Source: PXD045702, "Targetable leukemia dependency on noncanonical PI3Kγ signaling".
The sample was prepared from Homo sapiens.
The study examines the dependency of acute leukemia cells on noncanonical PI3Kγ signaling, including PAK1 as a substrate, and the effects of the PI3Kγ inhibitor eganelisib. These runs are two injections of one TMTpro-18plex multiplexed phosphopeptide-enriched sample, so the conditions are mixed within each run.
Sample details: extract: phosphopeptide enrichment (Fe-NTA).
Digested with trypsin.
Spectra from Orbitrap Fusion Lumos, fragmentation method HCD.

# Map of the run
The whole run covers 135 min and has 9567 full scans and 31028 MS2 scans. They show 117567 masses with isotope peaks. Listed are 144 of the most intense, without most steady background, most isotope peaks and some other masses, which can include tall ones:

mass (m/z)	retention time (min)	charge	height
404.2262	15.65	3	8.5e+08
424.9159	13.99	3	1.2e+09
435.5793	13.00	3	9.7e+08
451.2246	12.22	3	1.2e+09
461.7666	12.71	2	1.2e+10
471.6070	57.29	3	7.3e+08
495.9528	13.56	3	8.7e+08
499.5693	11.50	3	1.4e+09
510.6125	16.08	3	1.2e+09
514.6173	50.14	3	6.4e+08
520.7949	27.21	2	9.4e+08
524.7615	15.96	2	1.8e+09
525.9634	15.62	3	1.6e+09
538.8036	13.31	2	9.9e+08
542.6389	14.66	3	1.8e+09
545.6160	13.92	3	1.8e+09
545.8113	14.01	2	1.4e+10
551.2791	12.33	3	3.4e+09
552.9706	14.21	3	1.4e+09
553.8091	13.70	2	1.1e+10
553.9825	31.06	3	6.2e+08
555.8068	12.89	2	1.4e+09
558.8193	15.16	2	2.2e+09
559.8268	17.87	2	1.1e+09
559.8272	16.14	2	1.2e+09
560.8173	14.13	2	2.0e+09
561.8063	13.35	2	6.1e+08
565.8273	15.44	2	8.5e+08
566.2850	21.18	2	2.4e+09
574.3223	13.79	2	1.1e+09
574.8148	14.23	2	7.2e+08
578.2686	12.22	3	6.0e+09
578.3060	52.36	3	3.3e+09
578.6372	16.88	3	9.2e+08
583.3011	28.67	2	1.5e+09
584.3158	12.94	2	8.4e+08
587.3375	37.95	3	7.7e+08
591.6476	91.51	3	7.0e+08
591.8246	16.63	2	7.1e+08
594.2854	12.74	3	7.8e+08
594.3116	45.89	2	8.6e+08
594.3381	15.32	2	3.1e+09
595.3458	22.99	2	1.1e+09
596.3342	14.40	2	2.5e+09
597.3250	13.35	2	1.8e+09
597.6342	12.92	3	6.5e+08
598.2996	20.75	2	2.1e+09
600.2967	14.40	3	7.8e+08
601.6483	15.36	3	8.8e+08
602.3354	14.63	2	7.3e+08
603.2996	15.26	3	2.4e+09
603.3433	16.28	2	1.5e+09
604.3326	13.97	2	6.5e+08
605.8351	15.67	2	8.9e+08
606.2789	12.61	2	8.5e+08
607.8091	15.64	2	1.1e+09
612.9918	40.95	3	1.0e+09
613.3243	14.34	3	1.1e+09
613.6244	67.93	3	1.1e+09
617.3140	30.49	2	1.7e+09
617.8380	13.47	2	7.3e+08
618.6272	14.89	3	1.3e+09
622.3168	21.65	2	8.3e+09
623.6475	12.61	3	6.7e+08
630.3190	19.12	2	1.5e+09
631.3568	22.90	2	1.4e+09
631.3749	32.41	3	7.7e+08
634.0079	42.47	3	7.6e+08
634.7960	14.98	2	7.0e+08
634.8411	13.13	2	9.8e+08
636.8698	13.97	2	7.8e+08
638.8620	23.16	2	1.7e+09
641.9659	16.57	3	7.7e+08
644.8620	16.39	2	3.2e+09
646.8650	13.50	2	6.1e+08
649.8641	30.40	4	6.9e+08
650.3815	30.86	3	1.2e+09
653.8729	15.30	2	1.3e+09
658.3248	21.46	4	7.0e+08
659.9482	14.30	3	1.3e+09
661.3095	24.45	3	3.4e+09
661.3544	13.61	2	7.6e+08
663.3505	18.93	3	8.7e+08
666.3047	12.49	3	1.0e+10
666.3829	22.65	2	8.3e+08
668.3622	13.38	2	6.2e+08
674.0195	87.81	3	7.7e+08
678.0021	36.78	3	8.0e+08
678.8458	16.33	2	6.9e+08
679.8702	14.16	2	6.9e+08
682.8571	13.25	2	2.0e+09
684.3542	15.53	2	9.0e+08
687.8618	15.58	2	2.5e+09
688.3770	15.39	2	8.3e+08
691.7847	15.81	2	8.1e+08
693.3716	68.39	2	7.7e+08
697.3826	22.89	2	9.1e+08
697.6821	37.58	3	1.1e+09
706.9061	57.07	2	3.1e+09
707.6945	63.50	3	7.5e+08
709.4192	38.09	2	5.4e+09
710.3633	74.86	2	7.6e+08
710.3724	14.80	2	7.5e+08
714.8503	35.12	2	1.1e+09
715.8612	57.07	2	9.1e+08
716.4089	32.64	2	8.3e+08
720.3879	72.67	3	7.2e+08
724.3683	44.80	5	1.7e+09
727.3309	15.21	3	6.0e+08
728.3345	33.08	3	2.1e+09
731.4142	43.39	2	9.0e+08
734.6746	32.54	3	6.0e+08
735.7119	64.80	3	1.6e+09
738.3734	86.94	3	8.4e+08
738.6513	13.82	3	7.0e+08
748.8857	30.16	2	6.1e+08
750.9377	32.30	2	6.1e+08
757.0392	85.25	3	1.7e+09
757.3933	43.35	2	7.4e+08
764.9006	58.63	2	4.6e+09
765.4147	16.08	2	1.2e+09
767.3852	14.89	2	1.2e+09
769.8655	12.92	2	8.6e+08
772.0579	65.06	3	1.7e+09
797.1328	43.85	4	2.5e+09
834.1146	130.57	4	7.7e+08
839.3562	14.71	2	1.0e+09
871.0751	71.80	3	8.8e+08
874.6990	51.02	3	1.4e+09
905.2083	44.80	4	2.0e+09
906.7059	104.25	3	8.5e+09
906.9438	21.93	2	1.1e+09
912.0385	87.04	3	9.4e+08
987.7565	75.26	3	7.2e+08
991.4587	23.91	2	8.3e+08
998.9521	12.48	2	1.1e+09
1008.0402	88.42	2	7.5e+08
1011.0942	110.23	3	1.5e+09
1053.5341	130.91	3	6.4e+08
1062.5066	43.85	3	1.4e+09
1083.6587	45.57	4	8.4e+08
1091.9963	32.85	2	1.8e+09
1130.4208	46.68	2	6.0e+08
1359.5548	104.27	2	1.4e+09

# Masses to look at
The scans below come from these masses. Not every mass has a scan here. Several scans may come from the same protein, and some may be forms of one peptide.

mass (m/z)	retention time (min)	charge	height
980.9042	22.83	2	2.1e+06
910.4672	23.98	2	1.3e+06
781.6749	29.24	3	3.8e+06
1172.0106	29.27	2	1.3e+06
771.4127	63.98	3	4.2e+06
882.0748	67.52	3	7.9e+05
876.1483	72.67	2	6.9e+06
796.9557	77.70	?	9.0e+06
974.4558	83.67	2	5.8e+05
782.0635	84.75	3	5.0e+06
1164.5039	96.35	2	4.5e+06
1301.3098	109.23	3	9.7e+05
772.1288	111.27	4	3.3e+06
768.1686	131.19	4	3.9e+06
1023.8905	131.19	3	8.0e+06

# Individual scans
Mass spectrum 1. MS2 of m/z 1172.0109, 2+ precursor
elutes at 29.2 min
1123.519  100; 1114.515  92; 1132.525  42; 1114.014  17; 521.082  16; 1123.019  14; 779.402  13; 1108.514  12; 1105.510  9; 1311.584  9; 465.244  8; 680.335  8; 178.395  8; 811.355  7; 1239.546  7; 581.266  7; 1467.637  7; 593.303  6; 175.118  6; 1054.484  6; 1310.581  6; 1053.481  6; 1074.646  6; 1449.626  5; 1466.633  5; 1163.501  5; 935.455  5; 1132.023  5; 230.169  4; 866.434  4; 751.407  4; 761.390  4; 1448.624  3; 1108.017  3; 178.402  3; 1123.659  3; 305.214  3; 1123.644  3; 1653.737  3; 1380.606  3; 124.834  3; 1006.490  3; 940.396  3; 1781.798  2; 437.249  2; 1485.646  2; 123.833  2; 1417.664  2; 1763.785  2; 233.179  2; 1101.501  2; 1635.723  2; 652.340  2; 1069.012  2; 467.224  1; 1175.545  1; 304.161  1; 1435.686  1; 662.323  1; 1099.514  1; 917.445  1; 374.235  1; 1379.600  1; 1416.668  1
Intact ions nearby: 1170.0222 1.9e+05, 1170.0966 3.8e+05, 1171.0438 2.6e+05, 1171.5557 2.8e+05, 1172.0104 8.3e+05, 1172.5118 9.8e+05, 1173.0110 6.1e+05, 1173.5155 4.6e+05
Sequences that fit:
- [+304.2071]-C[+57.0215]QSVSS[+79.9663]AGELETENYER 98%
Peak assignments: 175.118 y1+, 304.161 y2+, 467.224 y3+, 581.266 y4+, 811.355 y6+, 940.396 y7+, 1053.481 y8+, 1239.546 y10+, 1310.581 y11+, 465.244 b1+, 593.303 b2+, 680.335 b3+, 779.402 b4+, 866.434 b5+, 1379.600 y12-H3PO4+, 1466.633 y13-H3PO4+, 662.323 b3-H2O+, 761.390 b4-H2O+, 935.455 b6-H3PO4+, 1006.490 b7-H3PO4+, 437.249 a1+, 652.340 a3+, 751.407 a4+, 1123.019 precursor-H3PO4++, 1163.501 precursor-NH3++, 305.214 tag ion, 1054.484 y8+ 13C, 1311.584 y11+ 13C, 1467.637 y13-H3PO4+ 13C

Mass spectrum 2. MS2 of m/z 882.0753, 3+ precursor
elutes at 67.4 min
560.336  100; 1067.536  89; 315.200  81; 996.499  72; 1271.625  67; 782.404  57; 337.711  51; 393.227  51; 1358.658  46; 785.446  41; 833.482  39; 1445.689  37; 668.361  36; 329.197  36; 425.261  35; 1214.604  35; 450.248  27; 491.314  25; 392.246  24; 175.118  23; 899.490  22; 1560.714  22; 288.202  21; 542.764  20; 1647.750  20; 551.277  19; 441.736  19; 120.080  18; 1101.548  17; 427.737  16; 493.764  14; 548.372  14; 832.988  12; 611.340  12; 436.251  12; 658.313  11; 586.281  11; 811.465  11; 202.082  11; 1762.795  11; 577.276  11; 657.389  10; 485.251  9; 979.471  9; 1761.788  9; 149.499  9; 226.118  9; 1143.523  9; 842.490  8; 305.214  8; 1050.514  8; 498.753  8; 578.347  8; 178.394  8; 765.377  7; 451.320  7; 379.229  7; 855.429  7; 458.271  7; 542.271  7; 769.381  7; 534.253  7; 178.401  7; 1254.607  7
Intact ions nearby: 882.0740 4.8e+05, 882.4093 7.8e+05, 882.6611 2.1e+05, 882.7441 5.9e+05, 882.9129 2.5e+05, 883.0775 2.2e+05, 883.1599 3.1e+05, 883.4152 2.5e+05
Sequences that fit:
- [+304.2071]-SVS[+79.9663]PQNSDSSGFADVNGWHLR 99%
Peak assignments: 175.118 y1+, 288.202 y2+, 425.261 y3+, 611.340 y4+, 668.361 y5+, 782.404 y6+, 996.499 y8+, 498.753 y8++, 1067.536 y9+, 1214.604 y10+, 1271.625 y11+, 1358.658 y12+, 1445.689 y13+, 1560.714 y14+, 1647.750 y15+, 1761.788 y16+, 392.246 b1+, 491.314 b2+, 658.313 b3+, 765.377 y6-NH3+, 1050.514 y9-NH3+, 1254.607 y11-NH3+, 560.336 b3-H3PO4+, 657.389 b4-H3PO4+, 785.446 b5-H3PO4+, 899.490 b6-H3PO4+, 1101.548 b8-H3PO4+, 202.082 internal NS, 226.118 internal PQ, 120.080 immonium F, 305.214 tag ion, 1762.795 y16+ 13C

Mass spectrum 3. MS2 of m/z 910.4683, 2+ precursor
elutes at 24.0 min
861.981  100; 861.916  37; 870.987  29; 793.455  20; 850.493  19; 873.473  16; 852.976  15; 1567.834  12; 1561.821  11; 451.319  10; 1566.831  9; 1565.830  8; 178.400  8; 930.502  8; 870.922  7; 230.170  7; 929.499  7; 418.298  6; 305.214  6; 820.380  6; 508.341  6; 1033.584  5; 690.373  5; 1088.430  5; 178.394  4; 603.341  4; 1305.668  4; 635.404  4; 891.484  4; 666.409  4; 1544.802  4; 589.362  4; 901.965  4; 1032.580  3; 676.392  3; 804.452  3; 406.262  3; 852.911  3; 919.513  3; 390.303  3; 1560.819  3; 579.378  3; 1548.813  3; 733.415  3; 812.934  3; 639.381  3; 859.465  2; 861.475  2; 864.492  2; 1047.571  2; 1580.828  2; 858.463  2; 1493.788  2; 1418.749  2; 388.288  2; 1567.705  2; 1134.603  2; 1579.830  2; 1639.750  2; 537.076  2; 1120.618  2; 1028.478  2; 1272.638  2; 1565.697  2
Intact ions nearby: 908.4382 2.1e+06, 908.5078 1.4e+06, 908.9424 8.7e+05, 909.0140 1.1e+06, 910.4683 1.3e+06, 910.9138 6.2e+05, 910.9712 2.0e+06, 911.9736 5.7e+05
Sequences that fit:
- [+304.2071]-TQS[+79.9663]SPAAPGGMK[+304.2071] 45%
- [+304.2071]-TQSS[+79.9663]PAAPGGMK[+304.2071] 45%
The doubt is over which residue is modified.
Peak assignments (first sequence): 451.319 y1+, 639.381 y3+, 793.455 y5+, 864.492 y6+, 1032.580 y8+, 406.262 b1+, 603.341 b3-H3PO4+, 690.373 b4-H3PO4+, 858.463 b6-H3PO4+, 929.499 b7-H3PO4+, 861.475 precursor-H3PO4++, 305.214 tag ion, 859.465 b6-H3PO4+ 13C, 930.502 b7-H3PO4+ 13C

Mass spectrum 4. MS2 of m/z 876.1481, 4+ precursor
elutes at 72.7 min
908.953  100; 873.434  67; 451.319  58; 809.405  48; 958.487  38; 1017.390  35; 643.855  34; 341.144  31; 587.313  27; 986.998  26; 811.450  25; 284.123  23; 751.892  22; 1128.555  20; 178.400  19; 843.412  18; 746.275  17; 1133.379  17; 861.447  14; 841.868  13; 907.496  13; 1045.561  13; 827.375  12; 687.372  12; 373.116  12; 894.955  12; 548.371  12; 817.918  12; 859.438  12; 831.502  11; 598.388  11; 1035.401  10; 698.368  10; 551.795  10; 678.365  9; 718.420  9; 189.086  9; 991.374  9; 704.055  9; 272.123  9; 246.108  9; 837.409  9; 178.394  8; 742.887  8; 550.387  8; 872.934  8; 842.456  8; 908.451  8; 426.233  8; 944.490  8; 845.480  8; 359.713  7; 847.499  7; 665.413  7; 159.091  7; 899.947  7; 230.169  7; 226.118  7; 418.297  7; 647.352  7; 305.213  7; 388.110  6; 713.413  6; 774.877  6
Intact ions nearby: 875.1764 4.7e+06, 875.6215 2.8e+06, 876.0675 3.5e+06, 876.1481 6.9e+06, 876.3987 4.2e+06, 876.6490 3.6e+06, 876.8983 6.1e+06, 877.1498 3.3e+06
Sequences that fit:
- [+304.2071]-YTELPHGAISEDQAVGPADIPC[+57.0215]DSTGQTST[+79.9663] 70%
- [+304.2071]-YTELPHGAISEDQAVGPADIPC[+57.0215]DSTGQTS[+79.9663]T 10%
- [+304.2071]-YTELPHGAISEDQAVGPADIPC[+57.0215]DSTGQT[+79.9663]ST 5%
- [+304.2071]-YTELPHGAISEDQAVGPADIPC[+57.0215]DS[+79.9663]TGQTST 5%
The doubt is over which residue is modified.
Peak assignments (first sequence): 388.110 y3+, 1133.379 y10+, 698.368 b3+, 811.450 b4+, 1045.561 b6+, 551.795 b7++, 587.313 b8++, 643.855 b9++, 687.372 b10++, 751.892 b11++, 809.405 b12++, 873.434 b13++, 908.953 b14++, 958.487 b15++, 986.998 b16++, 1128.555 b19++, 189.086 y2-H3PO4+, 1035.401 y10-H3PO4+, 678.365 b10-H2O++, 742.887 b11-H2O++, 899.947 b14-H2O++, 226.118 internal GPA, 246.108 internal STG, 284.123 internal PAD, 341.144 internal GPAD, 373.116 internal PC[+57.0215]D, 305.213 tag ion

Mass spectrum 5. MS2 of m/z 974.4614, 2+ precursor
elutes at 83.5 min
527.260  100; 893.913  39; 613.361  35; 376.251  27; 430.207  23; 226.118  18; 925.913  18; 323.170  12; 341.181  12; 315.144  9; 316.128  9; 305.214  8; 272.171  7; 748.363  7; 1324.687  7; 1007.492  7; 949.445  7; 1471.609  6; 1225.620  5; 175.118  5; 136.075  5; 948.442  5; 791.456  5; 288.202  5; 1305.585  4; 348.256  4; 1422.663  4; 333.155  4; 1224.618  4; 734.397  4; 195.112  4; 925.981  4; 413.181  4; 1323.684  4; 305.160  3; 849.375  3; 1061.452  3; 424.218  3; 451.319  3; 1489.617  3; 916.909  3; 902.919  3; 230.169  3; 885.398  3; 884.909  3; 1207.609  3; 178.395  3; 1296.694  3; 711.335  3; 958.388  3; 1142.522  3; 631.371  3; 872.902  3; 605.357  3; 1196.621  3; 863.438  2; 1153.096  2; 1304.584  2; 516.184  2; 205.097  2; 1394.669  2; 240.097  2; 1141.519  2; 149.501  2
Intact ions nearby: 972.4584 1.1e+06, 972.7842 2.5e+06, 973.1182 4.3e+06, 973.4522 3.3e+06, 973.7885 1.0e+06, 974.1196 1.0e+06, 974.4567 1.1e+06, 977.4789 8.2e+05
Sequences that fit:
- [+304.2071]-APGTPT[+79.9663]YSYVPPQW 50%
- [+304.2071]-APGTPTYS[+79.9663]YVPPQW 30%
- [+304.2071]-APGT[+79.9663]PTYSYVPPQW 15%
The doubt is over which residue is modified.
Peak assignments (first sequence): 205.097 y1+, 333.155 y2+, 430.207 y3+, 527.260 y4+, 376.251 b1+, 631.371 b4+, 315.144 y2-H2O+, 316.128 y2-NH3+, 413.181 y3-NH3+, 613.361 b4-H2O+, 1141.519 b8-H2O+, 1224.618 b9-H3PO4+, 1304.584 b9-H2O+, 1323.684 b10-H3PO4+, 348.256 a1+, 195.112 internal PP, 226.118 internal PQ, 323.170 internal PPQ, 136.075 immonium Y, 305.214 tag ion, 1142.522 b8-H2O+ 13C, 1225.620 b9-H3PO4+ 13C

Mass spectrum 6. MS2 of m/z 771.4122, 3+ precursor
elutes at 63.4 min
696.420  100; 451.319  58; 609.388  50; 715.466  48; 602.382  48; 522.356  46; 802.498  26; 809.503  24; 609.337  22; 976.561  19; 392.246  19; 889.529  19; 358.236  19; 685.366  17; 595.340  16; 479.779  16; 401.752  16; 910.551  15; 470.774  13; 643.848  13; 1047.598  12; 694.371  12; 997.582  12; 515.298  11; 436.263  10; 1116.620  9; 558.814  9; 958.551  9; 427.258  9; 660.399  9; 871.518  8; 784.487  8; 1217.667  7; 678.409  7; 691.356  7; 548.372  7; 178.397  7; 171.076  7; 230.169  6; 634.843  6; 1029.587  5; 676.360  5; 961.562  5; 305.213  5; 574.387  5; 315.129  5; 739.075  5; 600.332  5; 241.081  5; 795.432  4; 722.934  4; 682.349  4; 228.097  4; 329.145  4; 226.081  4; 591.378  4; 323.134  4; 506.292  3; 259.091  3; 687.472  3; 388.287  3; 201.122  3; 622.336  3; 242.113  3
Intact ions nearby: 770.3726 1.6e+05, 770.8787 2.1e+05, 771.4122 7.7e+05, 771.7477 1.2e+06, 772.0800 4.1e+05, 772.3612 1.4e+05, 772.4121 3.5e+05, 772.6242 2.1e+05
Sequences that fit:
- [+304.2071]-SPILSSSAS[+79.9663]TSTLSSAK[+304.2071] 75%
- [+304.2071]-SPILSSS[+79.9663]ASTSTLSSAK[+304.2071] 15%
The doubt is over which residue is modified.
Peak assignments (first sequence): 451.319 y1+, 522.356 y2+, 609.388 y3+, 696.420 y4+, 809.503 y5+, 910.551 y6+, 997.582 y7+, 392.246 b1+, 602.382 b3+, 715.466 b4+, 802.498 b5+, 889.529 b6+, 976.561 b7+, 1047.598 b8+, 591.378 y3-H2O+, 678.409 y4-H2O+, 784.487 b5-H2O+, 871.518 b6-H2O+, 958.551 b7-H2O+, 1029.587 b8-H2O+, 1116.620 b9-H3PO4+, 1217.667 b10-H3PO4+, 574.387 a3+, 687.472 a4+, 201.122 internal LS, 305.213 tag ion

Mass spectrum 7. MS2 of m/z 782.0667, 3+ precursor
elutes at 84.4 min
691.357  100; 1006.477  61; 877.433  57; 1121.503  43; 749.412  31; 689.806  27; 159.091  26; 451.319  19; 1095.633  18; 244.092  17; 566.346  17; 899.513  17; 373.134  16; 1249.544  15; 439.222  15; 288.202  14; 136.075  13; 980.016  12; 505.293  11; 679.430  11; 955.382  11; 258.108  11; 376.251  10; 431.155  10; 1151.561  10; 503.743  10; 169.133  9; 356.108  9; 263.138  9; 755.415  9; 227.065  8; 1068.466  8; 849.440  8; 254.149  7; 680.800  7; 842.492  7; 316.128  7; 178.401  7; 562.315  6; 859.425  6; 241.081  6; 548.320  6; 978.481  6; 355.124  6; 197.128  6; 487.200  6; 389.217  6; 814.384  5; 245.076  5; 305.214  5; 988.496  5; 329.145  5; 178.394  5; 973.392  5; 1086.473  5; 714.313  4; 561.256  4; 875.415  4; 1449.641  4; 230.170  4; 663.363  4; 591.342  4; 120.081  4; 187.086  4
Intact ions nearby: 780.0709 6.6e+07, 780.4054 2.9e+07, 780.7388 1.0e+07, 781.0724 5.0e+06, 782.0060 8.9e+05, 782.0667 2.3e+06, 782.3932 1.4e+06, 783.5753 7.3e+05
Sequences that fit:
- [+304.2071]-GS[+79.9663]GQGDSLYPVGYLDK[+304.2071] 85%
- none of these 15%
Peak assignments: 451.319 y1+, 566.346 y2+, 679.430 y3+, 842.492 y4+, 899.513 y5+, 1095.633 y7+, 548.320 y7++, 714.313 b4+, 973.392 b7+, 1086.473 b8+, 1249.544 b9+, 875.415 b7-H3PO4+, 955.382 b7-H2O+, 988.496 b8-H3PO4+, 1068.466 b8-H2O+, 1151.561 b9-H3PO4+, 254.149 internal PVG, 136.075 immonium Y, 305.214 tag ion

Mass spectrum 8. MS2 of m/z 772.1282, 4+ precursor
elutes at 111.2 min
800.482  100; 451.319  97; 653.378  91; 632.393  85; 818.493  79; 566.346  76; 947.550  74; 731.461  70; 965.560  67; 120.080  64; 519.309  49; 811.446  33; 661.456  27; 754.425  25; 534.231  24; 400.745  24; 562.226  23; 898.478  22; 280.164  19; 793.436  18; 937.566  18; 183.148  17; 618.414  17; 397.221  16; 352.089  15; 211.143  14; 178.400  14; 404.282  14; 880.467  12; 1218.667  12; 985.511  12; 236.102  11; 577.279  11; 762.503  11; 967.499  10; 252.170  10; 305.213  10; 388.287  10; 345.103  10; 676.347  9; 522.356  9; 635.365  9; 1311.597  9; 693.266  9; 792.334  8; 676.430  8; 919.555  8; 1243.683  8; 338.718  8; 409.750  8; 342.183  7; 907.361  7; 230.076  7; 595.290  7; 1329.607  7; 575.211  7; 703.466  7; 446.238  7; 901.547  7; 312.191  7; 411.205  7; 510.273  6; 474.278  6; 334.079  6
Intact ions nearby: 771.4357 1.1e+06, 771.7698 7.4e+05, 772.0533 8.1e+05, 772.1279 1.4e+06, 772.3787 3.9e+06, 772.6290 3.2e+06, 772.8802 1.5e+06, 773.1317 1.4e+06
Sequences that fit:
- [+304.2071]-VDLVSFPSS[+79.9663]PIMVDNDSSGTSDK[+304.2071] 80%
- [+304.2071]-VDLVSFPS[+79.9663]SPIMVDNDSSGTSDK[+304.2071] 15%
The doubt is over which residue is modified.
Peak assignments (first sequence): 451.319 y1+, 566.346 y2+, 653.378 y3+, 754.425 y4+, 811.446 y5+, 898.478 y6+, 985.511 y7+, 1329.607 y10+, 404.282 b1+, 519.309 b2+, 632.393 b3+, 731.461 b4+, 818.493 b5+, 965.560 b6+, 635.365 y3-H2O+, 793.436 y5-H2O+, 397.221 y5-H2O++, 880.467 y6-H2O+, 967.499 y7-H2O+, 1311.597 y10-H2O+, 800.482 b5-H2O+, 947.550 b6-H2O+, 1218.667 b9-H3PO4+, 703.466 a4+, 937.566 a6+, 183.148 internal PI-CO, 211.143 internal PI, 230.076 internal DN, 334.079 internal PSS[+79.9663]-H2O, 342.183 internal PIM, 345.103 internal DND, 352.089 internal PSS[+79.9663], 562.226 internal PSS[+79.9663]PI, 693.266 internal PSS[+79.9663]PIM, 120.080 immonium F, 305.213 tag ion

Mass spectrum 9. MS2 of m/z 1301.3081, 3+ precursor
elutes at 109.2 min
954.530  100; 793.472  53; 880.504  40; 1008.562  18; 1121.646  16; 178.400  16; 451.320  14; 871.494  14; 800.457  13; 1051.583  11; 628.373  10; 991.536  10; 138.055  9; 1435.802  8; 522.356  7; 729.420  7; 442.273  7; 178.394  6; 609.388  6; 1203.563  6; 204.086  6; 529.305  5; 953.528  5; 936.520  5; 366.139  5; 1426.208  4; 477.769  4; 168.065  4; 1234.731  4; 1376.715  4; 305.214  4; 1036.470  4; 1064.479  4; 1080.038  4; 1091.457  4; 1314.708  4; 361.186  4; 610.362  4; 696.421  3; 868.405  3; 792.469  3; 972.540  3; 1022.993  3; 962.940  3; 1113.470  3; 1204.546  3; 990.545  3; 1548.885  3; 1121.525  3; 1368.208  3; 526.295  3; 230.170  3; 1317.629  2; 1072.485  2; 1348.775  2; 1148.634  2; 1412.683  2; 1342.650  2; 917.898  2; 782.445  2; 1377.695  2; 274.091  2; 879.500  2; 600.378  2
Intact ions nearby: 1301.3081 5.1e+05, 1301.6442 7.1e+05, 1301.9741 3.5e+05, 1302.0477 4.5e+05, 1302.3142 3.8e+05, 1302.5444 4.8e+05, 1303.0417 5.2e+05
Sequences that fit:
- [+304.2071]-HSVTAAT[+79.9663]PPPS[+79.9663]PTSGESGDLLSNLLQSPSSAK[+304.2071] 65%
- [+304.2071]-HSVTAAT[+79.9663]PPPSPTSGES[+79.9663]GDLLSNLLQSPSSAK[+304.2071] 10%
- [+304.2071]-HSVTAAT[+79.9663]PPPSPTS[+79.9663]GESGDLLSNLLQSPSSAK[+304.2071] 10%
The doubt is over which residue is modified.
Peak assignments (first sequence): 451.320 y1+, 522.356 y2+, 609.388 y3+, 696.421 y4+, 793.472 y5+, 880.504 y6+, 1008.562 y7+, 1121.646 y8+, 1234.731 y9+, 1348.775 y10+, 1435.802 y11+, 1548.885 y12+, 442.273 b1+, 529.305 b2+, 628.373 b3+, 729.420 b4+, 800.457 b5+, 871.494 b6+, 990.545 y7-H2O+, 991.536 y7-NH3+, 1376.715 y25-H3PO4++, 610.362 b3-H2O+, 782.445 b5-H2O+, 954.530 b7-H3PO4+, 477.769 b7-H3PO4++, 1051.583 b8-H3PO4+, 526.295 b8-H3PO4++, 1148.634 b9-H3PO4+, 1412.683 b11-H3PO4+, 600.378 a3+, 305.214 tag ion

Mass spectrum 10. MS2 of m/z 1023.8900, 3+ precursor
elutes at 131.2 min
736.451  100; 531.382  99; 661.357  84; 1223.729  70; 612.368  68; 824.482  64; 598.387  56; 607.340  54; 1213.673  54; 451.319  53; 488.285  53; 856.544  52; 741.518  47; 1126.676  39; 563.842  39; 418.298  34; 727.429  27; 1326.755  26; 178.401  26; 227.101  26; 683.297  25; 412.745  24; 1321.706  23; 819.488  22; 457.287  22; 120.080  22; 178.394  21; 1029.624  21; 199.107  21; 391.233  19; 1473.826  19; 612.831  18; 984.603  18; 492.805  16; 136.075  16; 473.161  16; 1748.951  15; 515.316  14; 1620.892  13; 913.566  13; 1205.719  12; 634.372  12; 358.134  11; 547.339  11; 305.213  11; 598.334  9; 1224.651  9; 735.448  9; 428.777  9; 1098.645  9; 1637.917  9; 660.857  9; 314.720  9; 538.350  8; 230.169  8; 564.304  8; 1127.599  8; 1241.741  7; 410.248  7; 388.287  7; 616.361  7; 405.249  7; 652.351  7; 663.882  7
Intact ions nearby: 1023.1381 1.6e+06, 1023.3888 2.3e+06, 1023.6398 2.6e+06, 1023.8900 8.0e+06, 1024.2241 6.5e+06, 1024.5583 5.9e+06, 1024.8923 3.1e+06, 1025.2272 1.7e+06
Sequences that fit:
- [+304.2071]-LLPIDGANDLFFQPPPLT[+79.9663]PTSK[+304.2071] 99%
Peak assignments: 451.319 y1+, 538.350 y2+, 736.451 y4+, 1127.599 y7+, 564.304 y7++, 1224.651 y8+, 612.831 y8++, 1321.706 y9+, 661.357 y9++, 418.298 b1+, 531.382 b2+, 741.518 b4+, 856.544 b5+, 913.566 b6+, 984.603 b7+, 1098.645 b8+, 1213.673 b9+, 1326.755 b10+, 1473.826 b11+, 1620.892 b12+, 1748.951 b13+, 819.488 y5-H3PO4+, 410.248 y5-H3PO4++, 1029.624 y7-H3PO4+, 515.316 y7-H3PO4++, 1126.676 y8-H3PO4+, 563.842 y8-H3PO4++, 1223.729 y9-H3PO4+, 612.368 y9-H3PO4++, 652.351 y9-H2O++, 199.107 internal PT, 358.134 internal DGAN, 405.249 internal PPPL, 120.080 immonium F, 305.213 tag ion

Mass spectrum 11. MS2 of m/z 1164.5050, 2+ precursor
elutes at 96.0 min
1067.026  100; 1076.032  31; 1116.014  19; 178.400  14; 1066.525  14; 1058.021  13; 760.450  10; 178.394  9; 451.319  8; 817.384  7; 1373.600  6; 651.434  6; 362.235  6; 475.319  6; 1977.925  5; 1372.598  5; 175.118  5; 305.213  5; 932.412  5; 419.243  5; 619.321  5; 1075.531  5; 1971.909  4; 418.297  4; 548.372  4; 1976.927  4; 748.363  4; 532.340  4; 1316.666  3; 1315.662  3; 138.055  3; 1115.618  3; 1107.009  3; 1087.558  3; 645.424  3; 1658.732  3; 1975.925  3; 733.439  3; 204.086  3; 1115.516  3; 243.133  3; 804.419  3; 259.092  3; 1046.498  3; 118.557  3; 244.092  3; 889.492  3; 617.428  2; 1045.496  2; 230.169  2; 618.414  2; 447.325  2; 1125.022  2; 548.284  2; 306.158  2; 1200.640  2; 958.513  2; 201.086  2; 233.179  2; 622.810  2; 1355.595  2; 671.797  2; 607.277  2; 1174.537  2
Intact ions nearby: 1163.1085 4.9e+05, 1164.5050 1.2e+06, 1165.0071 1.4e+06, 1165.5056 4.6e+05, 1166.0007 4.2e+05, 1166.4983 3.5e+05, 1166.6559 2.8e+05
Sequences that fit:
- [+304.2071]-GIGLDES[+79.9663]ELDS[+79.9663]EAELMR 99%
Peak assignments: 175.118 y1+, 306.158 y2+, 419.243 y3+, 548.284 y4+, 619.321 y5+, 748.363 y6+, 362.235 b1+, 475.319 b2+, 532.340 b3+, 645.424 b4+, 760.450 b5+, 889.492 b6+, 817.384 y7-H3PO4+, 932.412 y8-H3PO4+, 1045.496 y9-H3PO4+, 1174.537 y10-H3PO4+, 958.513 b7-H3PO4+, 1087.558 b8-H3PO4+, 1200.640 b9-H3PO4+, 1315.662 b10-H3PO4+, 447.325 a2+, 617.428 a4+, 1115.516 precursor-H3PO4++, 305.213 tag ion, 1046.498 y9-H3PO4+ 13C, 1316.666 b10-H3PO4+ 13C

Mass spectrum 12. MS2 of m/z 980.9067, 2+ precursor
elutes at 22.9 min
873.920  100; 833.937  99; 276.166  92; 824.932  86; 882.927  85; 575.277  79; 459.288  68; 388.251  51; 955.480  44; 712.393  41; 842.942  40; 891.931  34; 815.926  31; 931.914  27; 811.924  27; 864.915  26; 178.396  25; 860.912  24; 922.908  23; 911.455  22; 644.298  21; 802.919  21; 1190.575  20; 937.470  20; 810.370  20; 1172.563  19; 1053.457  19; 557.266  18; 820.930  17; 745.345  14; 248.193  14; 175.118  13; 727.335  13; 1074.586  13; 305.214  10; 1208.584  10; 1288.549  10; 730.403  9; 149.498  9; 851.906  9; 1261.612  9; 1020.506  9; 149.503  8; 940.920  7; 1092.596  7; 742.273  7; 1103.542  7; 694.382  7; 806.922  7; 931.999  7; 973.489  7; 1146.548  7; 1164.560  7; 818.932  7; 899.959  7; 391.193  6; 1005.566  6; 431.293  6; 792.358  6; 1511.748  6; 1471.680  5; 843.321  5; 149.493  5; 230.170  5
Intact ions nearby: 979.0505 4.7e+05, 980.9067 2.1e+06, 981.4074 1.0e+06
Sequences that fit:
- [+304.2071]-T[+79.9663]APSS[+79.9663]PLTS[+79.9663]PSDTR 85%
- [+304.2071]-T[+79.9663]APS[+79.9663]SPLTS[+79.9663]PSDTR 5%
The doubt is over which residue is modified.
Peak assignments (first sequence): 175.118 y1+, 276.166 y2+, 391.193 y3+, 575.277 y5+, 742.273 y6+, 843.321 y7+, 1053.457 y9+, 557.266 b2+, 644.298 y6-H3PO4+, 745.345 y7-H3PO4+, 955.480 y9-H3PO4+, 459.288 b2-H3PO4+, 810.370 b5-H3PO4+, 1020.506 b7-H3PO4+, 1288.549 b9-H3PO4+, 931.914 precursor-H3PO4++, 305.214 tag ion

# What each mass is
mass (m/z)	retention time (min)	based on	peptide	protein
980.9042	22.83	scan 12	[+304.2071]-T[+79.9663]APSS[+79.9663]PLTS[+79.9663]PSDTR (site uncertain)	TEX2
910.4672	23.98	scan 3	[+304.2071]-TQS[+79.9663]SPAAPGGMK[+304.2071] (site uncertain)	HDAC5
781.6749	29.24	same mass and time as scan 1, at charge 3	[+304.2071]-C[+57.0215]QSVSS[+79.9663]AGELETENYER	TGS1
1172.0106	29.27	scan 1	[+304.2071]-C[+57.0215]QSVSS[+79.9663]AGELETENYER	TGS1
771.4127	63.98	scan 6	[+304.2071]-SPILSSSAS[+79.9663]TSTLSSAK[+304.2071] (site uncertain)	TEX2
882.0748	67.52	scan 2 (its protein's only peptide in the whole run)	[+304.2071]-SVS[+79.9663]PQNSDSSGFADVNGWHLR	DNAJC12 (rests on one peptide)
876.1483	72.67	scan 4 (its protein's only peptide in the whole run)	[+304.2071]-YTELPHGAISEDQAVGPADIPC[+57.0215]DSTGQTST[+79.9663] (site uncertain)	DCTPP1 (rests on one peptide)
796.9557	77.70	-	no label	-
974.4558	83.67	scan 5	[+304.2071]-APGTPT[+79.9663]YSYVPPQW (site uncertain)	FAM168B
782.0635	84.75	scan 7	[+304.2071]-GS[+79.9663]GQGDSLYPVGYLDK[+304.2071]	EMC4
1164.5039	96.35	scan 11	[+304.2071]-GIGLDES[+79.9663]ELDS[+79.9663]EAELMR	TGS1
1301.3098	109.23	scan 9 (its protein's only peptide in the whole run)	[+304.2071]-HSVTAAT[+79.9663]PPPS[+79.9663]PTSGESGDLLSNLLQSPSSAK[+304.2071] (site uncertain)	XPO6 (rests on one peptide)
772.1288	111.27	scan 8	[+304.2071]-VDLVSFPSS[+79.9663]PIMVDNDSSGTSDK[+304.2071] (site uncertain)	TGS1
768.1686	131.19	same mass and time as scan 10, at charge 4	[+304.2071]-LLPIDGANDLFFQPPPLT[+79.9663]PTSK[+304.2071]	OGA
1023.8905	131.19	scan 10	[+304.2071]-LLPIDGANDLFFQPPPLT[+79.9663]PTSK[+304.2071]	OGA

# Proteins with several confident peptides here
- Scans 1, 8 and 11: 3 peptides of Trimethylguanosine synthase (TGS1, Q96RS0). These scans cover residues 79-95, 290-312 and 573-589 of its 853 residues.
- Scans 6 and 12: 2 peptides of Testis-expressed protein 2 (TEX2, Q8IWB9). These scans cover residues 170-186 and 262-275 of its 1127 residues.